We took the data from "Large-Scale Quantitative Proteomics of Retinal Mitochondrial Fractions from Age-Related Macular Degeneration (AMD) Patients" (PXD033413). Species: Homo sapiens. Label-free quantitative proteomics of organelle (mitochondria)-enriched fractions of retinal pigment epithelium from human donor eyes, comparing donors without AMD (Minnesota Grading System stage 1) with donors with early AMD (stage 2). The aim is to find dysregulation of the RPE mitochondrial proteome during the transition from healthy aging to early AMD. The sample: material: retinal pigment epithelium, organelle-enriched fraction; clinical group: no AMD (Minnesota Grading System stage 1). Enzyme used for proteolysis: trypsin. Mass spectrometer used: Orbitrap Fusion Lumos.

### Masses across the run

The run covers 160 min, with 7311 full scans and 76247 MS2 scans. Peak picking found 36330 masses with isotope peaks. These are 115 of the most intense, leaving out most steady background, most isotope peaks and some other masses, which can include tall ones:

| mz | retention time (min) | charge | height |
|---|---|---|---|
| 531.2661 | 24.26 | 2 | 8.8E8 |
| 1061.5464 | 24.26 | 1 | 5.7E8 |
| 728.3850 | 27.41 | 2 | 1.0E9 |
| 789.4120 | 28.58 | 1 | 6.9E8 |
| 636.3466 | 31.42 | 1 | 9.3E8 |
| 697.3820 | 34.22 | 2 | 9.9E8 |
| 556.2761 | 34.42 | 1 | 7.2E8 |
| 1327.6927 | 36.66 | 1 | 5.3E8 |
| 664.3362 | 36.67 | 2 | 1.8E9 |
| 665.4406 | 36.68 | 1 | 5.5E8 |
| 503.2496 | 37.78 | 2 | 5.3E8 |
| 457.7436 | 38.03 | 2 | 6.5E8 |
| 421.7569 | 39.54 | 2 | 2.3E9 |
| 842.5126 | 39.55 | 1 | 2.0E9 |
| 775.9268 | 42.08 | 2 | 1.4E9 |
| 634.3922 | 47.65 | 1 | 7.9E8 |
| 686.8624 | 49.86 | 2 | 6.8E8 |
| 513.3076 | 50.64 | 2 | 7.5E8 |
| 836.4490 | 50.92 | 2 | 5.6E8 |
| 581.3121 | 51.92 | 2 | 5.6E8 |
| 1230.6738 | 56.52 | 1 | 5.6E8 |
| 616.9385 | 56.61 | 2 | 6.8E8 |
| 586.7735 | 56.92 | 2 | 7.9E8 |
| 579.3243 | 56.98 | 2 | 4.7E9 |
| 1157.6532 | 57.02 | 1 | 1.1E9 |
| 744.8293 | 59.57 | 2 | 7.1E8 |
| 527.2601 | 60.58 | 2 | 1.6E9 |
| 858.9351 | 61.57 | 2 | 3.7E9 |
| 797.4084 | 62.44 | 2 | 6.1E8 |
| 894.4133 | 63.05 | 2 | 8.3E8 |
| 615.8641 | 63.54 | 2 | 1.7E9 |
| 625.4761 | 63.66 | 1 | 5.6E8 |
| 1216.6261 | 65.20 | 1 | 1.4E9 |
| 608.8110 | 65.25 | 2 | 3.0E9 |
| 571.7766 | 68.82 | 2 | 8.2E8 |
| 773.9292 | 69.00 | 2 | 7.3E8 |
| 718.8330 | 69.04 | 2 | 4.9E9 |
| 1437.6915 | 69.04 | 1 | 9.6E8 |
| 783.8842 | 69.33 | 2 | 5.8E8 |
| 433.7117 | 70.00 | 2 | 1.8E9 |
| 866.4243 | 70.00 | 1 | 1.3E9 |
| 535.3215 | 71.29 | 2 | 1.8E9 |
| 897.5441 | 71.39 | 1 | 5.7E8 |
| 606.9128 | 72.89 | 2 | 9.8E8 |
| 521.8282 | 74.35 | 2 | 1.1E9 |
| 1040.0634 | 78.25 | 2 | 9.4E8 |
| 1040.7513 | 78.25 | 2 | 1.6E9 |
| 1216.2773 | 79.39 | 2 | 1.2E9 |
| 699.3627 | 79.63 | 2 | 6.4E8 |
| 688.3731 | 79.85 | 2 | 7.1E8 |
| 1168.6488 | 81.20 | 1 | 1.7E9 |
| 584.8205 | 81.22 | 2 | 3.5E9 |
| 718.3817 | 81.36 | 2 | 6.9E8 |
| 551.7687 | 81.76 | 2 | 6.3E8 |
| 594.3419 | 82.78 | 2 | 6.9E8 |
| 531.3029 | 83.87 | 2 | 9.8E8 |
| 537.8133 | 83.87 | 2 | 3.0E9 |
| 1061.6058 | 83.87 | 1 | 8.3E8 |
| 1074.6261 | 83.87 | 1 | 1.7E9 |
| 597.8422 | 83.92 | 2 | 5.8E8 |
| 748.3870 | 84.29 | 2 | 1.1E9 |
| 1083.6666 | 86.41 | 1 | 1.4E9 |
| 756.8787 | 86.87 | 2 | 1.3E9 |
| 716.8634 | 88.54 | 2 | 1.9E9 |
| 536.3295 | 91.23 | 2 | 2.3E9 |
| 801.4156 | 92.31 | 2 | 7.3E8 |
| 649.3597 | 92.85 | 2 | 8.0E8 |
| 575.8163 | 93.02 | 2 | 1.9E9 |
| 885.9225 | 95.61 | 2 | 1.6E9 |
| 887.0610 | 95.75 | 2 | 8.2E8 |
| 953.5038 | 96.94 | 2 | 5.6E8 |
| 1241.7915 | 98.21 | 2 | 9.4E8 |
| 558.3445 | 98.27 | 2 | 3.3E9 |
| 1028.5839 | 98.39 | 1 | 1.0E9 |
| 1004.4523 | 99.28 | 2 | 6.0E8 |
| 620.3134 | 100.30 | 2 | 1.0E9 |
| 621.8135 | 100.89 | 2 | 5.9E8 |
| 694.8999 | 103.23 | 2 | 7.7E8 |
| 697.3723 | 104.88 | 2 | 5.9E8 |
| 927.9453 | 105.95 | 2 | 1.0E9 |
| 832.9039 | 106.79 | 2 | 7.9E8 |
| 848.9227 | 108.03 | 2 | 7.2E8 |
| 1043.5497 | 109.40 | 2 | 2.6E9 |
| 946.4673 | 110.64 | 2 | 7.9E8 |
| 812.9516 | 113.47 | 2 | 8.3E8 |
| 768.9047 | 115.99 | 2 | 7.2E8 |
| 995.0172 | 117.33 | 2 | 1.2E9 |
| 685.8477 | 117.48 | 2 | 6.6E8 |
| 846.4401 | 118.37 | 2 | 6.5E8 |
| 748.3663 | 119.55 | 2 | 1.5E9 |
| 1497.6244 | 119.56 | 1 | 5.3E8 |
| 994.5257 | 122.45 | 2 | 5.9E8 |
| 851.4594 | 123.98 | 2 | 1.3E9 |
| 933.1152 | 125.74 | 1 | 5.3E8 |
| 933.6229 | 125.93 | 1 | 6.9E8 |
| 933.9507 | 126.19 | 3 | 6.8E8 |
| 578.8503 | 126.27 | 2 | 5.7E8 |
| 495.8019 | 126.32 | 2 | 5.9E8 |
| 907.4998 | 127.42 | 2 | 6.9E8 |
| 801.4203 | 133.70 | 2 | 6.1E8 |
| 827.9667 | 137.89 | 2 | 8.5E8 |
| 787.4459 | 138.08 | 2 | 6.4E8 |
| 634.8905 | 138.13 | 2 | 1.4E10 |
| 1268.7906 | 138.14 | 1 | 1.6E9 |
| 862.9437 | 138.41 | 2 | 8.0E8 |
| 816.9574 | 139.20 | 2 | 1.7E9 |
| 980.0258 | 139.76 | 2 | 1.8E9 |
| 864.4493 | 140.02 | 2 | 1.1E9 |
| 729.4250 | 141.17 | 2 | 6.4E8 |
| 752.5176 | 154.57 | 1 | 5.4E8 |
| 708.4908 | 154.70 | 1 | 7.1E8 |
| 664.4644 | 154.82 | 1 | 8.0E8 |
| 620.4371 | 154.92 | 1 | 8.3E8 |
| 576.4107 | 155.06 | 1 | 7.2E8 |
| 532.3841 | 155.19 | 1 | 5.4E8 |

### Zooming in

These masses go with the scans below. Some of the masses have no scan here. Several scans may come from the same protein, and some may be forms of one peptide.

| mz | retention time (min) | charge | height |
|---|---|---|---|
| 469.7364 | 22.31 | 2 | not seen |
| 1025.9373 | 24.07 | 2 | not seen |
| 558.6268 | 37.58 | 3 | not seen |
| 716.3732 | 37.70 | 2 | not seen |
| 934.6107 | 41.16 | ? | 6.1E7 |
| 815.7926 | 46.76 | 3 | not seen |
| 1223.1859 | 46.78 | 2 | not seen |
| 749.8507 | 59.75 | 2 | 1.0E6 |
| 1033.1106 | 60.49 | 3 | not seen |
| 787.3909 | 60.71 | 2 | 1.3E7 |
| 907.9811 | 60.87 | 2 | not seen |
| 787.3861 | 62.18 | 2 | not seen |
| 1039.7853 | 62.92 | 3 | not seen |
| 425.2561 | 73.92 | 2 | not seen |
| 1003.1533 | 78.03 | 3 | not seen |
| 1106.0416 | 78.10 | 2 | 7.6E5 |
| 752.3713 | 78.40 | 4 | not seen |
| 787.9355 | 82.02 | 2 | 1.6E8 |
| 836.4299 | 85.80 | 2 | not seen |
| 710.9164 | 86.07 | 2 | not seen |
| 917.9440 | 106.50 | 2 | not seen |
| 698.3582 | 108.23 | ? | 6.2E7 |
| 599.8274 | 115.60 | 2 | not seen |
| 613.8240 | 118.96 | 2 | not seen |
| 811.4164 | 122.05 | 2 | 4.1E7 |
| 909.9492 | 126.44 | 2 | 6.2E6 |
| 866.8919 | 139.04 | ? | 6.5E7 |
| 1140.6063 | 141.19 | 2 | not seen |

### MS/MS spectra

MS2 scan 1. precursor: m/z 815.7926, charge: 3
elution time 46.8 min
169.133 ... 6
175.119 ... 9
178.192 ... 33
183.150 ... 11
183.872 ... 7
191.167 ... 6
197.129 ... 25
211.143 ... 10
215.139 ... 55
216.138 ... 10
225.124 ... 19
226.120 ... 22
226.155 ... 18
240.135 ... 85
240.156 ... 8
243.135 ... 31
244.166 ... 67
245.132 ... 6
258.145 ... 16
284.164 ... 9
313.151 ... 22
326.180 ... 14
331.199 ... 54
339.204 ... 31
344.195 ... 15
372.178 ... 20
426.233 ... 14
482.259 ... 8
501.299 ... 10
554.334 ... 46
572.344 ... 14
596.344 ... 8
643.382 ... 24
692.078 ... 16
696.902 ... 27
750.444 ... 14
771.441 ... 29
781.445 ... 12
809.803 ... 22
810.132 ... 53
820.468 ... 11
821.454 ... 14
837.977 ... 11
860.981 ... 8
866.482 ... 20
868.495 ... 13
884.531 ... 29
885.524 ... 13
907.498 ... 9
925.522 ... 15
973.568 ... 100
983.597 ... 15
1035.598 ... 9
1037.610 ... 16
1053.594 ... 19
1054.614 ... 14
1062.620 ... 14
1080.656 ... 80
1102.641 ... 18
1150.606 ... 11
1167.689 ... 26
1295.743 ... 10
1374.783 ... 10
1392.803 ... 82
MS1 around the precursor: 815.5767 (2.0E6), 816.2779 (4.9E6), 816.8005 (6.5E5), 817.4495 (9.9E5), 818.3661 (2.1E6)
Ions assigned: y2 at 244.17, y3 at 331.20, y5 at 501.30, y6 at 572.34, y7 at 643.38, y8 at 771.44, y9 at 884.53, y10 at 983.60, y11 at 1080.66, y12 at 1167.69, y13 at 1295.74, y14 at 1392.80, y14(2+) at 696.90, y17(2+) at 868.50, y19(2+) at 973.57, y20(2+) at 1037.61, y20(3+) at 692.08, b2 at 243.14, b3 at 372.18, b8 at 925.52, b9 at 1053.59, b14(2+) at 781.45, b15(2+) at 837.98, y2-H2O at 226.16, y6-H2O at 554.33, y11-H2O at 1062.62, y14-H2O at 1374.78, b2-H2O at 225.12, b4-H2O at 482.26, b7-H2O at 820.47, b7-NH3 at 821.45, b8-H2O at 907.50, b9-H2O at 1035.60, a2 at 215.14, p-H2O(3+) at 809.80, p-NH3(3+) at 810.13, internal-PV-CO at 169.13, internal-PV at 197.13, internal-SK at 216.14, internal-PQ at 226.12, internal-EK-H2O at 240.14, internal-EK at 258.15, internal-SPV at 284.16, internal-PQS at 313.15, internal-PIQ at 339.20, internal-QSK at 344.20
Plausible peptides: {"ELEKPIQSKPQSPVIQAAAVSPK": 0.99}

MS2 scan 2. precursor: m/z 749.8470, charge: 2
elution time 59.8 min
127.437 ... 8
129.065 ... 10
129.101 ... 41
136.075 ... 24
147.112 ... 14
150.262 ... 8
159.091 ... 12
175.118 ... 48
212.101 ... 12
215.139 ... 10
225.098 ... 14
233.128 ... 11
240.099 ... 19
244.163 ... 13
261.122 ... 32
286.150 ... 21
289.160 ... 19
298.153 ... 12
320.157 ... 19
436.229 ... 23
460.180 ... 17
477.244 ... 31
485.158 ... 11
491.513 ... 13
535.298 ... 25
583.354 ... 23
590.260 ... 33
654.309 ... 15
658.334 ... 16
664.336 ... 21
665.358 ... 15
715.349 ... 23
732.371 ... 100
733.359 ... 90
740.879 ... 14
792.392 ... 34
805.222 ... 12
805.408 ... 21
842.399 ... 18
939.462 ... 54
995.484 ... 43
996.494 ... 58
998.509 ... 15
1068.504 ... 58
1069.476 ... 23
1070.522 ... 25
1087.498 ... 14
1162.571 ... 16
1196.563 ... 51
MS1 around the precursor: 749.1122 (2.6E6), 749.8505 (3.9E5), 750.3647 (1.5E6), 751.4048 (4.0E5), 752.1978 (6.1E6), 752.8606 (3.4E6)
Ions assigned: y1 at 175.12, y2 at 289.16, y3 at 436.23, y4 at 535.30, y5 at 664.34, y6 at 792.39, y7 at 939.46, y8 at 1068.50, y9 at 1196.56
Plausible peptides: {"SSQQEFQEVFNR": 0.99}

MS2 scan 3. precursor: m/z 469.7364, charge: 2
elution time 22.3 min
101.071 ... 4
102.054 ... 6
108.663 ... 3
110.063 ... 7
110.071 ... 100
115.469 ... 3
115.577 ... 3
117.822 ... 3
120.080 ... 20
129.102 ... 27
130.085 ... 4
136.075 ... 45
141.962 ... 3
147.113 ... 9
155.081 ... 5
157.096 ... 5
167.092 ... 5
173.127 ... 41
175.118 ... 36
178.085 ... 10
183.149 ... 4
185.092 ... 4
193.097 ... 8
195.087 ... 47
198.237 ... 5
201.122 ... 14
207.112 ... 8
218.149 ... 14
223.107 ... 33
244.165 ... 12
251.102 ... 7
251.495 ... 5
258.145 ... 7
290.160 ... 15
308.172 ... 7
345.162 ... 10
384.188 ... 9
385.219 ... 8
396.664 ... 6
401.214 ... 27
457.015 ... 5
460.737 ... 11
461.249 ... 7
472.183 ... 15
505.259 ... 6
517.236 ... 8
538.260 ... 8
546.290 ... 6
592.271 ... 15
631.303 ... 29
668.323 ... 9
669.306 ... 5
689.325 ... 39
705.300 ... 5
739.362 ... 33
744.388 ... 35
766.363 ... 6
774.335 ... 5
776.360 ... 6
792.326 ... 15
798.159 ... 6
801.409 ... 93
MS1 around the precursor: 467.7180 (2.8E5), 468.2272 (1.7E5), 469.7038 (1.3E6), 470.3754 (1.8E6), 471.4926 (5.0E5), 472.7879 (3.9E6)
Ions assigned: y1 at 175.12, y3 at 401.21, y5 at 631.30, y6 at 744.39, y7 at 801.41, b2 at 195.09, b3 at 308.17, b5 at 538.26, y3-NH3 at 384.19, b3-H2O at 290.16, a2 at 167.09, p-H2O(2+) at 460.74, E immonium at 102.05, H immonium at 110.07
Plausible peptides: {"HGLTEPER": 0.99}

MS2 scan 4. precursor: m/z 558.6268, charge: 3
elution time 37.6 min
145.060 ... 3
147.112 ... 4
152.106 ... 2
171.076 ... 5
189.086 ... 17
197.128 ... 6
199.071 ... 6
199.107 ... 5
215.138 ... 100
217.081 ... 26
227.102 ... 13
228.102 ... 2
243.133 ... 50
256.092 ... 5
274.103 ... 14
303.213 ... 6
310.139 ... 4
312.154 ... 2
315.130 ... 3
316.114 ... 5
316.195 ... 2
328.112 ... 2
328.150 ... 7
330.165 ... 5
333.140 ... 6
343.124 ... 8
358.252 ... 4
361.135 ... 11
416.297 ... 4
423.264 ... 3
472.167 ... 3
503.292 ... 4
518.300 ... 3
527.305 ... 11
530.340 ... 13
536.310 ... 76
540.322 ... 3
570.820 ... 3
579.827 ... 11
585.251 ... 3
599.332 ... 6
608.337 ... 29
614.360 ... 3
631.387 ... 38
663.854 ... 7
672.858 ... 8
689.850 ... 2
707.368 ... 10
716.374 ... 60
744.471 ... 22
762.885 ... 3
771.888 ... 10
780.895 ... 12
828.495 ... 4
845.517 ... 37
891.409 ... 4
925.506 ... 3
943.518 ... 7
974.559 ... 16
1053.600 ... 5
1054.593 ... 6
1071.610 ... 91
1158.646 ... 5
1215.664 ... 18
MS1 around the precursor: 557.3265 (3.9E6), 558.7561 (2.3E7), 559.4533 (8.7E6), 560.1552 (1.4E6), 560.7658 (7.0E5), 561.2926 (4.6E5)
Ions assigned: y1 at 147.11, y2 at 303.21, y3 at 416.30, y4 at 530.34, y5 at 631.39, y5(2+) at 316.20, y6 at 744.47, y7 at 845.52, y7(2+) at 423.26, y8 at 974.56, y9 at 1071.61, y9(2+) at 536.31, y10 at 1158.65, y10(2+) at 579.83, y11 at 1215.66, y11(2+) at 608.34, y12(2+) at 672.86, y13(2+) at 716.37, y14(2+) at 780.90, b2 at 243.13, b3 at 330.17, y5-NH3 at 614.36, y7-NH3 at 828.50, y9-H2O at 1053.60, y9-NH3 at 1054.59, y9-H2O(2+) at 527.31, y10-H2O(2+) at 570.82, y11-H2O(2+) at 599.33, y12-H2O(2+) at 663.85, y13-H2O(2+) at 707.37, y14-H2O(2+) at 771.89, b3-H2O at 312.15, b6-H2O at 585.25, a2 at 215.14, internal-GS at 145.06, internal-ES-CO at 189.09, internal-ES-H2O at 199.07, internal-PE-CO at 199.11, internal-ES at 217.08, internal-PE at 227.10, internal-SEG-H2O at 256.09, internal-SEG at 274.10, internal-PET-H2O at 310.14, internal-PET at 328.15, internal-SEGS at 361.14
Plausible peptides: {"LESEGSPETLTNLRK": 0.99}

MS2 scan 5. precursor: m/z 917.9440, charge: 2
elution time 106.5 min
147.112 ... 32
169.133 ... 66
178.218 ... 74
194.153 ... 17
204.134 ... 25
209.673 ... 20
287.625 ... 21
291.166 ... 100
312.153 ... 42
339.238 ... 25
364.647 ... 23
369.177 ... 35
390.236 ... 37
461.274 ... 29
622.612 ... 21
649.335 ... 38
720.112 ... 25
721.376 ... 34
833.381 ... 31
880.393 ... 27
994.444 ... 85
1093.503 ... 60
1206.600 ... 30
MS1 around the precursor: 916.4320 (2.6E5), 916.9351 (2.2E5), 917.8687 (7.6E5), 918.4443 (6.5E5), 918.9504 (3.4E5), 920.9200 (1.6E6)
Ions assigned: y1 at 147.11, y2 at 204.13, y3 at 291.17, y4 at 390.24, y5 at 461.27, y7 at 649.34, y9 at 880.39, y10 at 994.44, y11 at 1093.50, y12 at 1206.60, internal-PVD at 312.15, internal-GPVD at 369.18
Plausible peptides: {"LGPVDM[Oxidation]LVNC[Carbamidomethyl]AGMAVSGK": 0.99}

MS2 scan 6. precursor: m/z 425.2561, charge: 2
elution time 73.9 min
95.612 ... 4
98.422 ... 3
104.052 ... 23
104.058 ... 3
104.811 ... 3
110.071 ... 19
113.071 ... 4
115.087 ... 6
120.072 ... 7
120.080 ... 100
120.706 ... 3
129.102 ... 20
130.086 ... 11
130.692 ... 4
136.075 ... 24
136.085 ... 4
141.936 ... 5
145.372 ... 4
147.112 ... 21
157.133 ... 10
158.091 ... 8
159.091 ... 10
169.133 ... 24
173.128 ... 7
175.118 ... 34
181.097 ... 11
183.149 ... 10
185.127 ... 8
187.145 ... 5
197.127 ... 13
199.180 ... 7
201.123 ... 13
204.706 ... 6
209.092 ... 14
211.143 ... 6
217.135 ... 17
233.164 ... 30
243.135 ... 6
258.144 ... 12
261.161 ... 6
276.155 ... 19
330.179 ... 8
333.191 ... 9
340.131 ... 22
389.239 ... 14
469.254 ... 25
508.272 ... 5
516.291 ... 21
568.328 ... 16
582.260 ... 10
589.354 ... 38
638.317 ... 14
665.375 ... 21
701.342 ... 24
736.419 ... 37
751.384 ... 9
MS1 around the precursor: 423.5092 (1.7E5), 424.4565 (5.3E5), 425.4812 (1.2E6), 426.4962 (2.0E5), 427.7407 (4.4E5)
Ions assigned: y1 at 147.11, y2 at 276.16, y3 at 389.24, y5 at 589.35, y6 at 736.42, b2 at 261.16, y1-H2O at 129.10, y1-NH3 at 130.09, y2-H2O at 258.14, b3-H2O at 330.18, a2 at 233.16, F immonium at 120.08
Plausible peptides: {"IFSLLEK": 0.95}

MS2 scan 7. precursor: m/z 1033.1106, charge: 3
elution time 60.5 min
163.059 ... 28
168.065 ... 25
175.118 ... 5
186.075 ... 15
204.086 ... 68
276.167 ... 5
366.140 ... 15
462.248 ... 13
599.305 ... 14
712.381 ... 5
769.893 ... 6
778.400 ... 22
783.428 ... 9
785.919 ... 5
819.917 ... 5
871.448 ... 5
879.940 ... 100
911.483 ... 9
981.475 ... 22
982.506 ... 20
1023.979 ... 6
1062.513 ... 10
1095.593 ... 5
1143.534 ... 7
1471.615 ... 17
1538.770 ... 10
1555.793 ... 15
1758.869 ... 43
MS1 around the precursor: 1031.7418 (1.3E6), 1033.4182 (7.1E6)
Ions assigned: y1 at 175.12, y2 at 276.17, y3 at 462.25, y4 at 599.31, y5 at 712.38, y6 at 783.43, y7 at 911.48, y8 at 982.51, y9 at 1095.59, HexNAc-2H2O at 168.07, HexNAc-H2O at 186.08, HexNAc at 204.09, HexHexNAc at 366.14, Y0(2+) at 778.40, Y1(2+) at 879.94, Y2(2+) at 981.48, Y3(2+) at 1062.51, Y4(2+) at 1143.53, Y0 at 1555.79, Y1 at 1758.87
Plausible peptides: {"SAN[Glycan:HexNAc2Hex7]STLAQALHWTR with an M+1 precursor": 0.90}

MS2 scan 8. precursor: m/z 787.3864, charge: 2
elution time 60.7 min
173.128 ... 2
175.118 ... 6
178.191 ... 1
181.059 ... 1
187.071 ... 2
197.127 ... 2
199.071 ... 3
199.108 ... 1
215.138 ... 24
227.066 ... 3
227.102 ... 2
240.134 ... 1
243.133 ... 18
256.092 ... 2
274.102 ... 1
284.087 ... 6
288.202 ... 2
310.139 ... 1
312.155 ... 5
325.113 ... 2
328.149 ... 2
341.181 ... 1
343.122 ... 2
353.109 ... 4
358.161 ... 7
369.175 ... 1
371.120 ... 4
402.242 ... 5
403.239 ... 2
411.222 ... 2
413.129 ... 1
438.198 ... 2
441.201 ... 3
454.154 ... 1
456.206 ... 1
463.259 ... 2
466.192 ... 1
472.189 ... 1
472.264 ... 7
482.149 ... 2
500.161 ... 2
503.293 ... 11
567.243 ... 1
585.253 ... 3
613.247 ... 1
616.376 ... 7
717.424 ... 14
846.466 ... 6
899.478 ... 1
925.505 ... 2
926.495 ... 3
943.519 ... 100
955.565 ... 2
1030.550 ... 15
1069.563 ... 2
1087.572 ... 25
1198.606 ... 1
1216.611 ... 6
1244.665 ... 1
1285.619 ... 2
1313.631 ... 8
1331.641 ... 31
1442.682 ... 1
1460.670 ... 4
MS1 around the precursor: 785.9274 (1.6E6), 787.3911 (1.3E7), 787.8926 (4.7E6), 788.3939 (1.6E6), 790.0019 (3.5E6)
Ions assigned: y1 at 175.12, y2 at 288.20, y3 at 402.24, y4 at 503.29, y5 at 616.38, y6 at 717.42, y7 at 846.47, y8 at 943.52, y8(2+) at 472.26, y9 at 1030.55, y10 at 1087.57, y11 at 1216.61, y12 at 1331.64, y13 at 1460.67, b2 at 243.13, b3 at 358.16, y8-H2O at 925.51, y8-NH3 at 926.50, y8-H2O(2+) at 463.26, y10-H2O at 1069.56, y11-H2O at 1198.61, y12-H2O at 1313.63, y13-H2O at 1442.68, b6-H2O at 613.25, a2 at 215.14, internal-EG at 187.07, internal-PE-CO at 199.11, internal-PE at 227.10, internal-EGS-H2O at 256.09, internal-EGS at 274.10, internal-PET-H2O at 310.14, internal-PET at 328.15
Plausible peptides: {"LES[Formyl]EGSPETLTNLR": 0.90}

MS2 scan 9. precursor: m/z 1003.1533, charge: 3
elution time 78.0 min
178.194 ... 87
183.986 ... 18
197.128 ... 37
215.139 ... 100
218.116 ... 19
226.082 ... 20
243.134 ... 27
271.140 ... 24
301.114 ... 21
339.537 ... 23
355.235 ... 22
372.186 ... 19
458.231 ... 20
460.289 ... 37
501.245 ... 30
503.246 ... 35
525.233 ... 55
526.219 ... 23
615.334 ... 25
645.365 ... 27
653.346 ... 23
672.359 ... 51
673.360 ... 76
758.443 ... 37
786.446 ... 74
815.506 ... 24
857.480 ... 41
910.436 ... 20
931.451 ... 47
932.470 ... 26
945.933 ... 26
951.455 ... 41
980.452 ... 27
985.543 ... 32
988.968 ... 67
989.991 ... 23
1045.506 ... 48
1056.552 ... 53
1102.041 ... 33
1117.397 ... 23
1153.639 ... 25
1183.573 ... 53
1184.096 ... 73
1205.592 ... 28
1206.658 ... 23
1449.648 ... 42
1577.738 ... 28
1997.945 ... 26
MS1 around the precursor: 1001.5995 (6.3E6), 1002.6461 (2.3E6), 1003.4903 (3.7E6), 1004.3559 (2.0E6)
Ions assigned: y4 at 460.29, y7 at 815.51, y10 at 1205.59, y12 at 1449.65, y13 at 1577.74, y16(2+) at 931.45, y17(2+) at 988.97, y18(2+) at 1045.51, y19(2+) at 1102.04, y20(2+) at 1183.57, b2 at 243.13, y17-NH3(2+) at 980.45, b5-H2O at 525.23, b5-NH3 at 526.22, a2 at 215.14, internal-NGV at 271.14, internal-ENG at 301.11
Plausible peptides: {"EIENGVYLIN[Deamidated]GQVKDEDC[Carbamidomethyl]DLLEGQKK": 0.90}

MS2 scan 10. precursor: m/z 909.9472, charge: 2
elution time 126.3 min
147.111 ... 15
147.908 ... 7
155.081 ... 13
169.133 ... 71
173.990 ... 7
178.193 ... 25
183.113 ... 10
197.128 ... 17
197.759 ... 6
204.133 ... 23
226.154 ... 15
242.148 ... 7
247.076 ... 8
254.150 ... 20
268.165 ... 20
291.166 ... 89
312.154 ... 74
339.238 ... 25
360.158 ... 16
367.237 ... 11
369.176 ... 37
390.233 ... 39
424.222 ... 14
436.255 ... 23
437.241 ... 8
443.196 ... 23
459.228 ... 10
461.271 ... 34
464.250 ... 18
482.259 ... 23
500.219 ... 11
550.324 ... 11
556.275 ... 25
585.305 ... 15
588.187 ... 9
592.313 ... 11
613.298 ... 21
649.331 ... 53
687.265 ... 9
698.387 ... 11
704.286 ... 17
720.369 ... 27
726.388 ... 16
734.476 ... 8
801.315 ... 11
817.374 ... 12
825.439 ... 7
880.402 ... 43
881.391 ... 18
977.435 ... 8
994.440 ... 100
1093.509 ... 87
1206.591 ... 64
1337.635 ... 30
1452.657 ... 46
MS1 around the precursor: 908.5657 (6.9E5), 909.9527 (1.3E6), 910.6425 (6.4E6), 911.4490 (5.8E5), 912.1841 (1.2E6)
Compared with scan 5, this peptide measures about 15.99 Da lighter. The peaks in common include scan 5's y3, y4, y5, y7, y9, y10, y11 and y12.
Ions assigned: y1 at 147.11, y2 at 204.13, y3 at 291.17, y4 at 390.23, y5 at 461.27, y6 at 592.31, y7 at 649.33, y8 at 720.37, y9 at 880.40, y10 at 994.44, y11 at 1093.51, y12 at 1206.59, y13 at 1337.64, y14 at 1452.66, b3 at 268.17, b4 at 367.24, b5 at 482.26, b6 at 613.30, b7 at 726.39, b5-H2O at 464.25, a4 at 339.24, a6 at 585.31, a7 at 698.39, internal-GP at 155.08, internal-PV-CO at 169.13, internal-PV at 197.13, internal-DM at 247.08, internal-GPV at 254.15, internal-PVD at 312.15, internal-DML at 360.16, internal-GPVD at 369.18, internal-PVDM at 443.20, internal-VDML at 459.23, internal-PVDML at 556.28
Plausible peptides: {"LGPVDMLVNC[Carbamidomethyl]AGMAVSGK": 0.99}

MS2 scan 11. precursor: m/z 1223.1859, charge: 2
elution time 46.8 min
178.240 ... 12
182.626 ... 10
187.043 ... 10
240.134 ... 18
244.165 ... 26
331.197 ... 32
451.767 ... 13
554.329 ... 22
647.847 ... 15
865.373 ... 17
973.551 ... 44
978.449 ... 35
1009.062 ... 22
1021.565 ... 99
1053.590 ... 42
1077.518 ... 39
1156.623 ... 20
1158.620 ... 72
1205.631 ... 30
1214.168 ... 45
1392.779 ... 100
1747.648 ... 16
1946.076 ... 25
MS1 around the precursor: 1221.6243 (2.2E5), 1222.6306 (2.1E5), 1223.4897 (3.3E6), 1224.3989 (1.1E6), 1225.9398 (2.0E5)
Same neutral mass as scan 1, in a different charge state and at about the same time. The peaks in common include scan 1's b9, y2, y3, y14 and y19(2+).
Ions assigned: y2 at 244.17, y3 at 331.20, y14 at 1392.78, y19(2+) at 973.55, b9 at 1053.59, y6-H2O at 554.33
Plausible peptides: {"ELEKPIQSKPQSPVIQAAAVSPK": 0.60}

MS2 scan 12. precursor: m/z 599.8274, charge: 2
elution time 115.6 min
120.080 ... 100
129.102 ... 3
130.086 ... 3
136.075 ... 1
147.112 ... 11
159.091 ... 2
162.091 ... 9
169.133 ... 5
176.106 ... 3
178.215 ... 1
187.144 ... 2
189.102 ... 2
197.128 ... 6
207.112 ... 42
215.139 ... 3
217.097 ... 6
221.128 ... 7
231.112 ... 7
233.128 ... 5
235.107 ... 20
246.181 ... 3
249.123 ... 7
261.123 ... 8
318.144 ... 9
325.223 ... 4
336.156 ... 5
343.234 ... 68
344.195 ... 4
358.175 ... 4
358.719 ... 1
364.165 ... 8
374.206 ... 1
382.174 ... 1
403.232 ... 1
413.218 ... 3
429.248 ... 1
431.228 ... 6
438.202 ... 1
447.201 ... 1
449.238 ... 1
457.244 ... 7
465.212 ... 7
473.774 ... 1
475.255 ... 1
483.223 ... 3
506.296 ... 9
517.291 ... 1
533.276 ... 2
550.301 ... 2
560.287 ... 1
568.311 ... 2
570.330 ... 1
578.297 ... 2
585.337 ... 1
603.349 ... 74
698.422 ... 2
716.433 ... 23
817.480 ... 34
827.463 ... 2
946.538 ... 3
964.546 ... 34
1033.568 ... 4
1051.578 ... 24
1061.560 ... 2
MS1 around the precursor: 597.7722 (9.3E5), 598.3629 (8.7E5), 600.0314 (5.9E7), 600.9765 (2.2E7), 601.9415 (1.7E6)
Ions assigned: y1 at 147.11, y2 at 246.18, y3 at 343.23, y4 at 506.30, y5 at 603.35, y6 at 716.43, y6(2+) at 358.72, y7 at 817.48, y8 at 964.55, y9 at 1051.58, b2 at 235.11, b3 at 382.17, b4 at 483.22, y1-H2O at 129.10, y1-NH3 at 130.09, y3-H2O at 325.22, y8-H2O at 946.54, y8-H2O(2+) at 473.77, y9-H2O at 1033.57, y9-H2O(2+) at 517.29, b2-H2O at 217.10, b3-H2O at 364.17, b4-H2O at 465.21, b5-H2O at 578.30, a2 at 207.11, internal-PV-CO at 169.13, internal-TL-CO at 187.14, internal-PV at 197.13, internal-TL at 215.14, internal-FT-CO at 221.13, internal-FT-H2O at 231.11, internal-PY-CO at 233.13, internal-FT at 249.12, internal-PY at 261.12, internal-SFT-H2O at 318.14, internal-SFT at 336.16, internal-PYP at 358.18, internal-LPY at 374.21, internal-SFTL at 449.24, internal-PYPV at 457.24, internal-TLPY at 475.26, F immonium at 120.08, Y immonium at 136.08
Plausible peptides: {"FSFTLPYPVK": 0.99}

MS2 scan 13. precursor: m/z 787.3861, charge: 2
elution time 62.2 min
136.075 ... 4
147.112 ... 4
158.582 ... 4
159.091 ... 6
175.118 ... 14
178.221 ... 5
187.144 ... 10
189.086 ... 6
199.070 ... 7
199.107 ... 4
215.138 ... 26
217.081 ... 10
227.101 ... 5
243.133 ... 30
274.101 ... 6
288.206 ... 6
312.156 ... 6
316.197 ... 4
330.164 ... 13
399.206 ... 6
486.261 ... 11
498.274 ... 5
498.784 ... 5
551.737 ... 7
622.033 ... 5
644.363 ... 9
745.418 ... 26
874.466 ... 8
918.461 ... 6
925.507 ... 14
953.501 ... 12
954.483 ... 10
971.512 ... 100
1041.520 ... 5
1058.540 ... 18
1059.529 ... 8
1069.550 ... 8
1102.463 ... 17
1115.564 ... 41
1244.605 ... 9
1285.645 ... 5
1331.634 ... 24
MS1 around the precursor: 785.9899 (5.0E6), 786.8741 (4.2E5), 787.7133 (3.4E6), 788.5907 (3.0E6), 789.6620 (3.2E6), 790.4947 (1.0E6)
Same precursor as scan 8. A modification may sit on another residue here, which would move the fragments between the two sites. The peaks in common include that scan's b2, y1, y2 and y12.
Ions assigned: y1 at 175.12, y2 at 288.21, y5 at 644.36, y6 at 745.42, y7 at 874.47, y8 at 971.51, y8(2+) at 486.26, y9 at 1058.54, y10 at 1115.56, y11 at 1244.61, y12 at 1331.63, b2 at 243.13, b3 at 330.16, y8-H2O at 953.50, y8-NH3 at 954.48, y9-NH3 at 1041.52, b3-H2O at 312.16, a2 at 215.14, internal-ES-CO at 189.09, internal-ES-H2O at 199.07, internal-PE-CO at 199.11, internal-ES at 217.08, internal-PE at 227.10, internal-SEG at 274.10
Plausible peptides: {"LESEGSPETLT[Formyl]NLR": 0.75, "LESEGSPET[Formyl]LTNLR": 0.10}
Too few site-determining ions to place the modification firmly.

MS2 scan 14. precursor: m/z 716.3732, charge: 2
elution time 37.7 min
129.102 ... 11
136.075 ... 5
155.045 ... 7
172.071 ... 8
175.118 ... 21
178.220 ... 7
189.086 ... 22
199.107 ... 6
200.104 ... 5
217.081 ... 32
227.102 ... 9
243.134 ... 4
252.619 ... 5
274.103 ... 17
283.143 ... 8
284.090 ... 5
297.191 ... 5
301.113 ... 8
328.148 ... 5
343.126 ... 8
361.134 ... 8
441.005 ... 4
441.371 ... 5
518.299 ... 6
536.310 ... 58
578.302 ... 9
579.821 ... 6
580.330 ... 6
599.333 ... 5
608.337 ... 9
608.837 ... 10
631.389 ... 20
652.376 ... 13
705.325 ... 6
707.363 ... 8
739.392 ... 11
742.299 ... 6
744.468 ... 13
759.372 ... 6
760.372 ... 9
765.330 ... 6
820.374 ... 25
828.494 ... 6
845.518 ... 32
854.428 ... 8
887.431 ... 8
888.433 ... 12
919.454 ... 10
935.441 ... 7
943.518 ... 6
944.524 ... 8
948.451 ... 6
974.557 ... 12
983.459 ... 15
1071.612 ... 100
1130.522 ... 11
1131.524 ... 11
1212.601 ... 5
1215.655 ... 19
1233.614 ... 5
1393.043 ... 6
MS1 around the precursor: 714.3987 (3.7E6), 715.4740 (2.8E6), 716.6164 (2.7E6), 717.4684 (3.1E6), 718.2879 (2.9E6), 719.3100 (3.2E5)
Against scan 4, the neutral mass is about 242.13 Da lighter. Recurring here: scan 4's y6, y7, y8, y9, y9(2+), y10(2+), y11 and y11(2+).
Ions assigned: y5 at 631.39, y6 at 744.47, y7 at 845.52, y8 at 974.56, y9 at 1071.61, y9(2+) at 536.31, y10(2+) at 579.82, y11 at 1215.66, y11(2+) at 608.34, b2 at 217.08, b3 at 274.10, b4 at 361.13, y1-H2O at 129.10, y7-NH3 at 828.49, y11-H2O(2+) at 599.33, b4-H2O at 343.13, a2 at 189.09, p-H2O(2+) at 707.36, internal-PE-CO at 199.11, internal-PE at 227.10, internal-PET at 328.15, y11(2+) M+1 at 608.84
Plausible peptides: {"SEGSPETLTNLRK": 0.99}

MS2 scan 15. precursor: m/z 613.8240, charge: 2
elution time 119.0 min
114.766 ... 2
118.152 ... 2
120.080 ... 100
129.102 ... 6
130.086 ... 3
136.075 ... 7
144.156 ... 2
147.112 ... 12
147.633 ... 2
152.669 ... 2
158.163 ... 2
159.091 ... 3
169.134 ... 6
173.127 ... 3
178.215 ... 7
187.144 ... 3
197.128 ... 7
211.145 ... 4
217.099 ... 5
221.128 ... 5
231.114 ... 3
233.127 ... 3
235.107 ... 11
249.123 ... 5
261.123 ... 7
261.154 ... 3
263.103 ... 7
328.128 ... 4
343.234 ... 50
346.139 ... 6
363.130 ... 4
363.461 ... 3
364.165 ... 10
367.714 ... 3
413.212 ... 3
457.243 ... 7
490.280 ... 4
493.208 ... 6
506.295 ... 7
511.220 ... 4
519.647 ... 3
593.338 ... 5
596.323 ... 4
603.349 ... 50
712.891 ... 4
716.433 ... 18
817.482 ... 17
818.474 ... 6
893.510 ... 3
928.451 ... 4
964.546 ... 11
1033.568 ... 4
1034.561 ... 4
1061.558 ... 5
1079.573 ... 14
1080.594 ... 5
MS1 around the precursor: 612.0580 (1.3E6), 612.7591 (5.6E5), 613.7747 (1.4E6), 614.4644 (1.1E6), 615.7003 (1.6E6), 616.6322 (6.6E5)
Compared with scan 12, the neutral mass is about 27.99 Da heavier. Shared peaks include scan 12's y1, y3, y4, y5, y6, y7 and y8. Shifted by that mass: scan 12's b2 to 263.10, b4 to 511.22, y9 to 1079.57.
Ions assigned: y1 at 147.11, y3 at 343.23, y4 at 506.30, y5 at 603.35, y6 at 716.43, y7 at 817.48, y8 at 964.55, y9 at 1079.57, b2 at 263.10, b4 at 511.22, y1-H2O at 129.10, y1-NH3 at 130.09, y9-H2O at 1061.56, b4-H2O at 493.21, a2 at 235.11, internal-PV-CO at 169.13, internal-PV at 197.13, internal-LP at 211.15, internal-FT-CO at 221.13, internal-FT-H2O at 231.11, internal-PY-CO at 233.13, internal-FT at 249.12, internal-PY at 261.12, internal-PYPV at 457.24, F immonium at 120.08, Y immonium at 136.08
Plausible peptides: {"FS[Formyl]FTLPYPVK": 0.85, "[Formyl]-FSFTLPYPVK": 0.05}
Too few site-determining ions to place the modification firmly.

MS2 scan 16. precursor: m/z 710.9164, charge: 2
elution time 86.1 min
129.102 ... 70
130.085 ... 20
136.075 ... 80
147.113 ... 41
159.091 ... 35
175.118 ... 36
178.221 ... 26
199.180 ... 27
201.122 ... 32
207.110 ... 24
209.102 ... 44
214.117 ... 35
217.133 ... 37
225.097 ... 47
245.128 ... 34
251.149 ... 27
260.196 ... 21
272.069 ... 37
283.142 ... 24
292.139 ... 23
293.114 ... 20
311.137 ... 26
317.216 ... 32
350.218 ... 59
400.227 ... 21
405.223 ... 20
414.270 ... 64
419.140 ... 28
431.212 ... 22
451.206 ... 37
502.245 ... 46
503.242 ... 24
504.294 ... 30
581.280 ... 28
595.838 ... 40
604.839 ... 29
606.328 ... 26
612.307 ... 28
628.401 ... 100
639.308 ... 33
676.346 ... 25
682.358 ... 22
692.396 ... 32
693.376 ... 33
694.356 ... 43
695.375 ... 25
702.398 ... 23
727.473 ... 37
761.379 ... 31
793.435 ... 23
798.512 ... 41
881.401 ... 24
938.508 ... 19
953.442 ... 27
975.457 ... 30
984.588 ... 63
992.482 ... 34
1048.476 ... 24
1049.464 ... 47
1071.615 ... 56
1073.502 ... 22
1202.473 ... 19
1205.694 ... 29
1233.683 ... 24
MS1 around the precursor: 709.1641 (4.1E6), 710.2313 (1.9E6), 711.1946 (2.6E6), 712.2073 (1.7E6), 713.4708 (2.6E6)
Ions assigned: y1 at 147.11, y2 at 260.20, y3 at 317.22, y6 at 628.40, y7 at 727.47, y8 at 798.51, y9 at 984.59, y10 at 1071.62, y11(2+) at 604.84, b3 at 350.22, b6 at 694.36, b7 at 793.44, y1-H2O at 129.10, y1-NH3 at 130.09, y11-H2O(2+) at 595.84, b6-H2O at 676.35, p-NH3(2+) at 702.40, W immonium at 159.09
Plausible peptides: {"VLHSWAVPTLGLK": 0.99}

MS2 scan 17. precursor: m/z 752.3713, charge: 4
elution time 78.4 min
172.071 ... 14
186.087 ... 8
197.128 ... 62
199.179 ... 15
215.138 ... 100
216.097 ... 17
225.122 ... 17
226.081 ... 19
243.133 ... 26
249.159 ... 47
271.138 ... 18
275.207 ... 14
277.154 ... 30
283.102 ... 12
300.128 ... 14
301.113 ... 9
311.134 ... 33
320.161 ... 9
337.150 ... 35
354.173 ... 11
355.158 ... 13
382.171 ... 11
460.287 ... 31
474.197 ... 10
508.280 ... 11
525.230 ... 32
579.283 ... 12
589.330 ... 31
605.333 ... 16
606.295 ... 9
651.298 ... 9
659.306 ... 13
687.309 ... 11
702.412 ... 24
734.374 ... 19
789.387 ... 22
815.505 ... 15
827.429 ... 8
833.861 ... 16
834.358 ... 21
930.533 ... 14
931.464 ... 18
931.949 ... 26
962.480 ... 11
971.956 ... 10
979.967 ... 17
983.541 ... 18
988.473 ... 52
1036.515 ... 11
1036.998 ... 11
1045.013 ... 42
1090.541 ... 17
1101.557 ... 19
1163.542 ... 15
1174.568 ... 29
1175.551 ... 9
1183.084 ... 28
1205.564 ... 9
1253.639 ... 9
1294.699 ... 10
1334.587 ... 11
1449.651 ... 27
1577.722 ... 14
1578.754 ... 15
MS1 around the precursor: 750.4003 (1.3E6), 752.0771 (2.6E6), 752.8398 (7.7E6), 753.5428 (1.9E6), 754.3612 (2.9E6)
Against scan 9, the neutral mass is about 0.98 Da lighter. Shared peaks include scan 9's b2, y4, y7 and y12. Moved by the same mass, divided by the ion's charge: scan 9's y17(2+) to 988.47, y18(2+) to 1045.01, y19(2+) to 1101.56, y20(2+) to 1183.08.
Ions assigned: y2 at 275.21, y4 at 460.29, y5 at 589.33, y6 at 702.41, y7 at 815.51, y8 at 930.53, y9 at 1090.54, y12 at 1449.65, y13(2+) at 789.39, y17(2+) at 988.47, y18(2+) at 1045.01, y19(2+) at 1101.56, y20(2+) at 1183.08, b2 at 243.13, y17-NH3(2+) at 979.97, y20-NH3(2+) at 1174.57, b2-H2O at 225.12, b5-H2O at 525.23, a2 at 215.14, internal-NG at 172.07, internal-GQ at 186.09, internal-YL-CO at 249.16, internal-NGV at 271.14, internal-YL at 277.15, internal-ENG-H2O at 283.10, internal-NGQ at 300.13, internal-ENG at 301.11, internal-GVY at 320.16
Plausible peptides: {"EIENGVYLINGQVKDEDC[Carbamidomethyl]DLLEGQKK": 0.99}

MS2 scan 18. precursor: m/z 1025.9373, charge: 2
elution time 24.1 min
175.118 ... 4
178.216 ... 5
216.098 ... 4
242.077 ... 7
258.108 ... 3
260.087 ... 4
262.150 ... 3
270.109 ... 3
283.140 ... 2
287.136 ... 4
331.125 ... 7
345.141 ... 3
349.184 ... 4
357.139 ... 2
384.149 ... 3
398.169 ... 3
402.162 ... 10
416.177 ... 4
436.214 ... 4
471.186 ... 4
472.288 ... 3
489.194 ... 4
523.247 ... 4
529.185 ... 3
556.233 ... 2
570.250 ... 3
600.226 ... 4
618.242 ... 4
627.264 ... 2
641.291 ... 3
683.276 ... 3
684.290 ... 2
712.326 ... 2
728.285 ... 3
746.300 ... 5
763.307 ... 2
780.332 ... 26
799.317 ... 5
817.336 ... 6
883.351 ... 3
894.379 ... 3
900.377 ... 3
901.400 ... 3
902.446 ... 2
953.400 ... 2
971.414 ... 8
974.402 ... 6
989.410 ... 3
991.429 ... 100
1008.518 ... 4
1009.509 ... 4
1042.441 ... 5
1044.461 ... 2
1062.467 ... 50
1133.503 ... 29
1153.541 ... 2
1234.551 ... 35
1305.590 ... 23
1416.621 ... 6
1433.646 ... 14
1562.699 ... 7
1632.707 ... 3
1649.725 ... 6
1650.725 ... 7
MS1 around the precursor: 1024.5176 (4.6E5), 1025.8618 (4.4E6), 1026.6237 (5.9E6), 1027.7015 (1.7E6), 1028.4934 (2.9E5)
Ions assigned: y1 at 175.12, y2 at 262.15, y3 at 349.18, y4 at 436.21, y5 at 523.25, y6 at 683.28, y7 at 780.33, y8 at 894.38, y9 at 991.43, y10 at 1062.47, y11 at 1133.50, y12 at 1234.55, y13 at 1305.59, y14 at 1433.65, y15 at 1562.70, y16 at 1649.73, b3 at 260.09, b4 at 331.13, b5 at 402.16, b6 at 489.19, b7 at 618.24, b8 at 746.30, b9 at 817.34, b11 at 989.41, y7-NH3 at 763.31, y9-NH3 at 974.40, y10-H2O at 1044.46, y14-NH3 at 1416.62, y16-NH3 at 1632.71, b3-H2O at 242.08, b5-H2O at 384.15, b6-H2O at 471.19, b7-H2O at 600.23, b8-H2O at 728.29, b9-H2O at 799.32, b10-H2O at 900.38, b11-H2O at 971.41, b12-H2O at 1042.44, internal-SGA at 216.10, internal-EQ at 258.11, internal-APN at 283.14, internal-SGAA at 287.14, internal-SEQ at 345.14, internal-ASEQ at 416.18, y16 M+1 at 1650.73
Plausible peptides: {"DSGAASEQATAAPNPC[Carbamidomethyl]SSSSR": 0.99}

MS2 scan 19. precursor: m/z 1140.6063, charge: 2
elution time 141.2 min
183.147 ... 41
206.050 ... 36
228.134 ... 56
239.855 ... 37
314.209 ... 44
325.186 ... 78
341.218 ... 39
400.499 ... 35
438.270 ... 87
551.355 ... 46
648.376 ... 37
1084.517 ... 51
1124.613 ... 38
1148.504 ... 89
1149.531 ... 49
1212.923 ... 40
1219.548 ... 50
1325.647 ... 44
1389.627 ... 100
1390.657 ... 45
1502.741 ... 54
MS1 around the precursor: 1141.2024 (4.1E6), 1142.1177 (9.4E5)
Ions assigned: y10 at 1148.50, y11 at 1219.55, y13 at 1389.63, y14 at 1502.74, b2 at 228.13, b3 at 341.22, b4 at 438.27, b5 at 551.36, y13-CH4SO at 1325.65, b6-NH3 at 648.38, internal-NLP at 325.19
Plausible peptides: {"LNLPINIIGLAPLC[Carbamidomethyl]ENM[Oxidation]PSGK": 0.90}

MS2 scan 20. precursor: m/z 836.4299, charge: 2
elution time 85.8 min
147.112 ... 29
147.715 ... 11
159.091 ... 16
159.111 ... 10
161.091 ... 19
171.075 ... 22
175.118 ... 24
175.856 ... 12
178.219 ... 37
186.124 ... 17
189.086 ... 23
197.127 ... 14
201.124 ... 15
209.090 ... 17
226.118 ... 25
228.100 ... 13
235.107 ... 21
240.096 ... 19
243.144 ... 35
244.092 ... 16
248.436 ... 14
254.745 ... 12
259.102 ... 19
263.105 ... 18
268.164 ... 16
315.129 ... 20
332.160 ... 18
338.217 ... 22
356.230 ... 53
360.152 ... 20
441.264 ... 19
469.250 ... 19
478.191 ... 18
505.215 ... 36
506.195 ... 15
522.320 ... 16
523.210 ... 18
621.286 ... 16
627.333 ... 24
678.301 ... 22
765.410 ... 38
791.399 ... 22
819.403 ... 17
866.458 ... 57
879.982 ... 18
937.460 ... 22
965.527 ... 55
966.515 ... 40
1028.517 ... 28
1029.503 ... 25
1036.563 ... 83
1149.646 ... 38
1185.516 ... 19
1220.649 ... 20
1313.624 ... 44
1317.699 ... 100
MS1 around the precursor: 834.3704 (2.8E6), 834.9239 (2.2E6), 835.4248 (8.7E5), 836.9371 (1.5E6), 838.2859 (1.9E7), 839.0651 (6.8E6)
Ions assigned: y1 at 147.11, y7 at 765.41, y8 at 866.46, y9 at 965.53, y10 at 1036.56, y11 at 1149.65, b2 at 189.09, b4 at 360.15, b5 at 523.21, b2-H2O at 171.08, b3-H2O at 228.10, a2 at 161.09, internal-GAD at 244.09, internal-SGN at 259.10
Plausible peptides: {"TSGNYLAVTGADYIVK": 0.99}

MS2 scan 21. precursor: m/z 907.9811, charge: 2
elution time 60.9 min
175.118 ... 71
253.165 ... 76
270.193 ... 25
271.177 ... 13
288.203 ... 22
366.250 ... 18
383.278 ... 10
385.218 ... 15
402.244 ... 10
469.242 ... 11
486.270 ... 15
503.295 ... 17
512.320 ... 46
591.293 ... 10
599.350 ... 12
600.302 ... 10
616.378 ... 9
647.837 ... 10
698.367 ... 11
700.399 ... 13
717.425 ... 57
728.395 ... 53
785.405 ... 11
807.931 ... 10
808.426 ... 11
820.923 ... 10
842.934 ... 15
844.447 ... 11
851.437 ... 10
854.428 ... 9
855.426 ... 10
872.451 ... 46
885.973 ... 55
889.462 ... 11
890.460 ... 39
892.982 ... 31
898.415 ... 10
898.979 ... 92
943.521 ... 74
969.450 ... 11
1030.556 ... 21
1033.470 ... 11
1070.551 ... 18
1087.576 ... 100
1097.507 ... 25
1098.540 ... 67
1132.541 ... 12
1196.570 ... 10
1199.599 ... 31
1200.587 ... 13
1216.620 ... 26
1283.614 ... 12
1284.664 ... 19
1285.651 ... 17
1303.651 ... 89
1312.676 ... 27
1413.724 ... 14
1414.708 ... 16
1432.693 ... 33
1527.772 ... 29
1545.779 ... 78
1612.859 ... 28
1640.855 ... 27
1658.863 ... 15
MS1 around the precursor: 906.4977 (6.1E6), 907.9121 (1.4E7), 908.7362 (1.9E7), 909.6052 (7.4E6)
Relative to scan 8, this peptide measures about 241.19 Da heavier. The peaks in common include that scan's y3, y4, y5, y6, y8, y9, y10 and y11. Shifted by that mass: scan 8's b3 to 599.35 (b5 here).
Ions assigned: y1 at 175.12, y2 at 288.20, y3 at 402.24, y4 at 503.30, y5 at 616.38, y6 at 717.43, y8 at 943.52, y9 at 1030.56, y10 at 1087.58, y11 at 1216.62, y12 at 1303.65, y13 at 1432.69, y14 at 1545.78, y15(2+) at 851.44, b2 at 270.19, b3 at 383.28, b4 at 512.32, b5 at 599.35, b6 at 728.40, b7 at 785.41, b8 at 872.45, b10 at 1098.54, b11 at 1199.60, b11(2+) at 600.30, b12 at 1312.68, b13 at 1413.72, b14 at 1527.77, b15 at 1640.86, b15(2+) at 820.92, y2-NH3 at 271.18, y3-NH3 at 385.22, y4-NH3 at 486.27, y6-NH3 at 700.40, y10-NH3 at 1070.55, y12-H2O at 1285.65, y15-NH3(2+) at 842.93, b2-NH3 at 253.17, b3-NH3 at 366.25, b8-H2O at 854.43, b8-NH3 at 855.43, b11-H2O(2+) at 591.29, b12-H2O(2+) at 647.84, b13-H2O(2+) at 698.37, a15 at 1612.86, p-H2O(2+) at 898.98
Plausible peptides: {"LRLESEGSPETLTNLR": 0.99}

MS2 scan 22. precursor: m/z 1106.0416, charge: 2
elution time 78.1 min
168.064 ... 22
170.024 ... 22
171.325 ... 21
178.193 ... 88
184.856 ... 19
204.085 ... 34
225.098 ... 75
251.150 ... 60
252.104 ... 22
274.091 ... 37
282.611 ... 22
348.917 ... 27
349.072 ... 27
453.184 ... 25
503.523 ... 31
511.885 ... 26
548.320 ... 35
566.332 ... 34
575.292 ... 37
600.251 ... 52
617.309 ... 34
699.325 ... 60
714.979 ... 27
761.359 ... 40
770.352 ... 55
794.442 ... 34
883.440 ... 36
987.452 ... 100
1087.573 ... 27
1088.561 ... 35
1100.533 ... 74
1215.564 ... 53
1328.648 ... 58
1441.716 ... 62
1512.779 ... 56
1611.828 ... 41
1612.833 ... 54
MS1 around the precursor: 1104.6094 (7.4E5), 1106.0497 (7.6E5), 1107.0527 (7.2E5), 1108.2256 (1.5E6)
Ions assigned: y4 at 575.29, y6 at 761.36, y8 at 987.45, y9 at 1100.53, y10 at 1215.56, y11 at 1328.65, y12 at 1441.72, y13 at 1512.78, y14 at 1611.83, b2 at 225.10, b4 at 453.18, b5 at 600.25, b6 at 699.33, b7 at 770.35, b8 at 883.44, y14 M+1 at 1612.83
Plausible peptides: {"SHNNFVAILDLPEGEHQYK": 0.99}

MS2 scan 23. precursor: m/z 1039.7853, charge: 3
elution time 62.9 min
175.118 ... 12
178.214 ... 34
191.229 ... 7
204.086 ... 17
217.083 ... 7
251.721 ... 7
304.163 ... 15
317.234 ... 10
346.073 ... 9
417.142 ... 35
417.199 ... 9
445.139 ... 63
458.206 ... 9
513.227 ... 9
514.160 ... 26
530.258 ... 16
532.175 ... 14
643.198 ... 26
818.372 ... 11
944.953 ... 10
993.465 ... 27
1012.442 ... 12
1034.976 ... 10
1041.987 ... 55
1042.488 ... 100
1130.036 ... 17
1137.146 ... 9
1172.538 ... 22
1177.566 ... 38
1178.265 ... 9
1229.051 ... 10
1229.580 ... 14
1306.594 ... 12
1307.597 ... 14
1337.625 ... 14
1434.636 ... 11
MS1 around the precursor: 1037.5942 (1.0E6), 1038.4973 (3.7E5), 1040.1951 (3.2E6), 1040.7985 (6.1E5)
Ions assigned: y1 at 175.12, y2 at 304.16, y4 at 530.26, y6 at 818.37, y9 at 1177.57, y10 at 1306.59, y15(2+) at 944.95, y16(2+) at 993.47, y17(2+) at 1041.99, y20(2+) at 1172.54, b3 at 346.07, b4 at 445.14, b5 at 532.18, y4-NH3 at 513.23, b5-H2O at 514.16, b6-H2O at 643.20, a4 at 417.14, internal-SE at 217.08, internal-SELS at 417.20, y17(2+) M+1 at 1042.49, y10 M+1 at 1307.60
Plausible peptides: {"C[Pyro-carbamidomethyl]SDVSELSSSPPGPYHQEPYVC[Carbamidomethyl]KPEER": 0.70}

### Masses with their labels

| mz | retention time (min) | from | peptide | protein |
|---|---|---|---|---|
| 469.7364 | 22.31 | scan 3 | HGLTEPER | ARFGEF2 |
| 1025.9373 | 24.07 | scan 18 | DSGAASEQATAAPNPC[Carbamidomethyl]SSSSR | LMF2 |
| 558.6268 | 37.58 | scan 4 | LESEGSPETLTNLRK | HACD3 |
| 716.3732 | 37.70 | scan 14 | SEGSPETLTNLRK | HACD3 |
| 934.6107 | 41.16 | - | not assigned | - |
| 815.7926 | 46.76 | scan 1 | ELEKPIQSKPQSPVIQAAAVSPK | ARFGEF2 |
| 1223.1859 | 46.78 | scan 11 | ELEKPIQSKPQSPVIQAAAVSPK (uncertain) | ARFGEF2, if the peptide is right |
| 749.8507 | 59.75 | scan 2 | SSQQEFQEVFNR | AFG2B |
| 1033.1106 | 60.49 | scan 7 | SAN[Glycan:HexNAc2Hex7]STLAQALHWTR with an M+1 precursor | LMF2 |
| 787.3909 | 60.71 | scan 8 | LES[Formyl]EGSPETLTNLR | HACD3 |
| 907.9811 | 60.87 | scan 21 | LRLESEGSPETLTNLR | HACD3 |
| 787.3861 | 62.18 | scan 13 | LESEGSPETLT[Formyl]NLR (site uncertain) | HACD3 |
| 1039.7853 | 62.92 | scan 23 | C[Pyro-carbamidomethyl]SDVSELSSSPPGPYHQEPYVC[Carbamidomethyl]KPEER (uncertain) | PRKAB1, if the peptide is right |
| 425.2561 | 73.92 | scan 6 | IFSLLEK | WDR19 |
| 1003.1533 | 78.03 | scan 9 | EIENGVYLIN[Deamidated]GQVKDEDC[Carbamidomethyl]DLLEGQKK | ODR4 |
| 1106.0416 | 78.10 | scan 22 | SHNNFVAILDLPEGEHQYK | PRKAB1 |
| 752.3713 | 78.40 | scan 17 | EIENGVYLINGQVKDEDC[Carbamidomethyl]DLLEGQKK | ODR4 |
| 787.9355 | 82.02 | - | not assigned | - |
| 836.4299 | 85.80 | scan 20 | TSGNYLAVTGADYIVK | WDR19 |
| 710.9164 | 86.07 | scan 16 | VLHSWAVPTLGLK | MT-CO2 |
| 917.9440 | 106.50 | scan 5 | LGPVDM[Oxidation]LVNC[Carbamidomethyl]AGMAVSGK | KDSR |
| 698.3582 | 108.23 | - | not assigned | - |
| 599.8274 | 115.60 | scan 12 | FSFTLPYPVK | HACD3 |
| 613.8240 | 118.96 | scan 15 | FS[Formyl]FTLPYPVK (site uncertain) | HACD3 |
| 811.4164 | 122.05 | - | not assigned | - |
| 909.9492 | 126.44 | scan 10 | LGPVDMLVNC[Carbamidomethyl]AGMAVSGK | KDSR |
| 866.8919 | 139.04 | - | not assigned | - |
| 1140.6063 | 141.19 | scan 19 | LNLPINIIGLAPLC[Carbamidomethyl]ENM[Oxidation]PSGK | LAP3 |

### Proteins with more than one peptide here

- Scans 1 and 3: 2 peptides of Brefeldin A-inhibited guanine nucleotide-exchange protein 2 (ARFGEF2, Q9Y6D5). These scans cover residues 207-229 and 308-315 of its 1785 residues. Scan 11 may belong here too.
- Scans 4, 8, 12, 13, 14, 15 and 21: 5 peptides of Very-long-chain (3R)-3-hydroxyacyl-CoA dehydratase 3 (HACD3, Q9P035). These scans cover residues 131-147 and 310-319 of its 362 residues.
- Scans 6 and 20: 2 peptides of WD repeat-containing protein 19 (WDR19, Q8NEZ3). These scans cover residues 4-10 and 24-39 of its 1342 residues.
- Scans 7 and 18: 2 peptides of Lipase maturation factor 2 (LMF2, Q9BU23). These scans cover residues 614-627 and 681-701 of its 707 residues.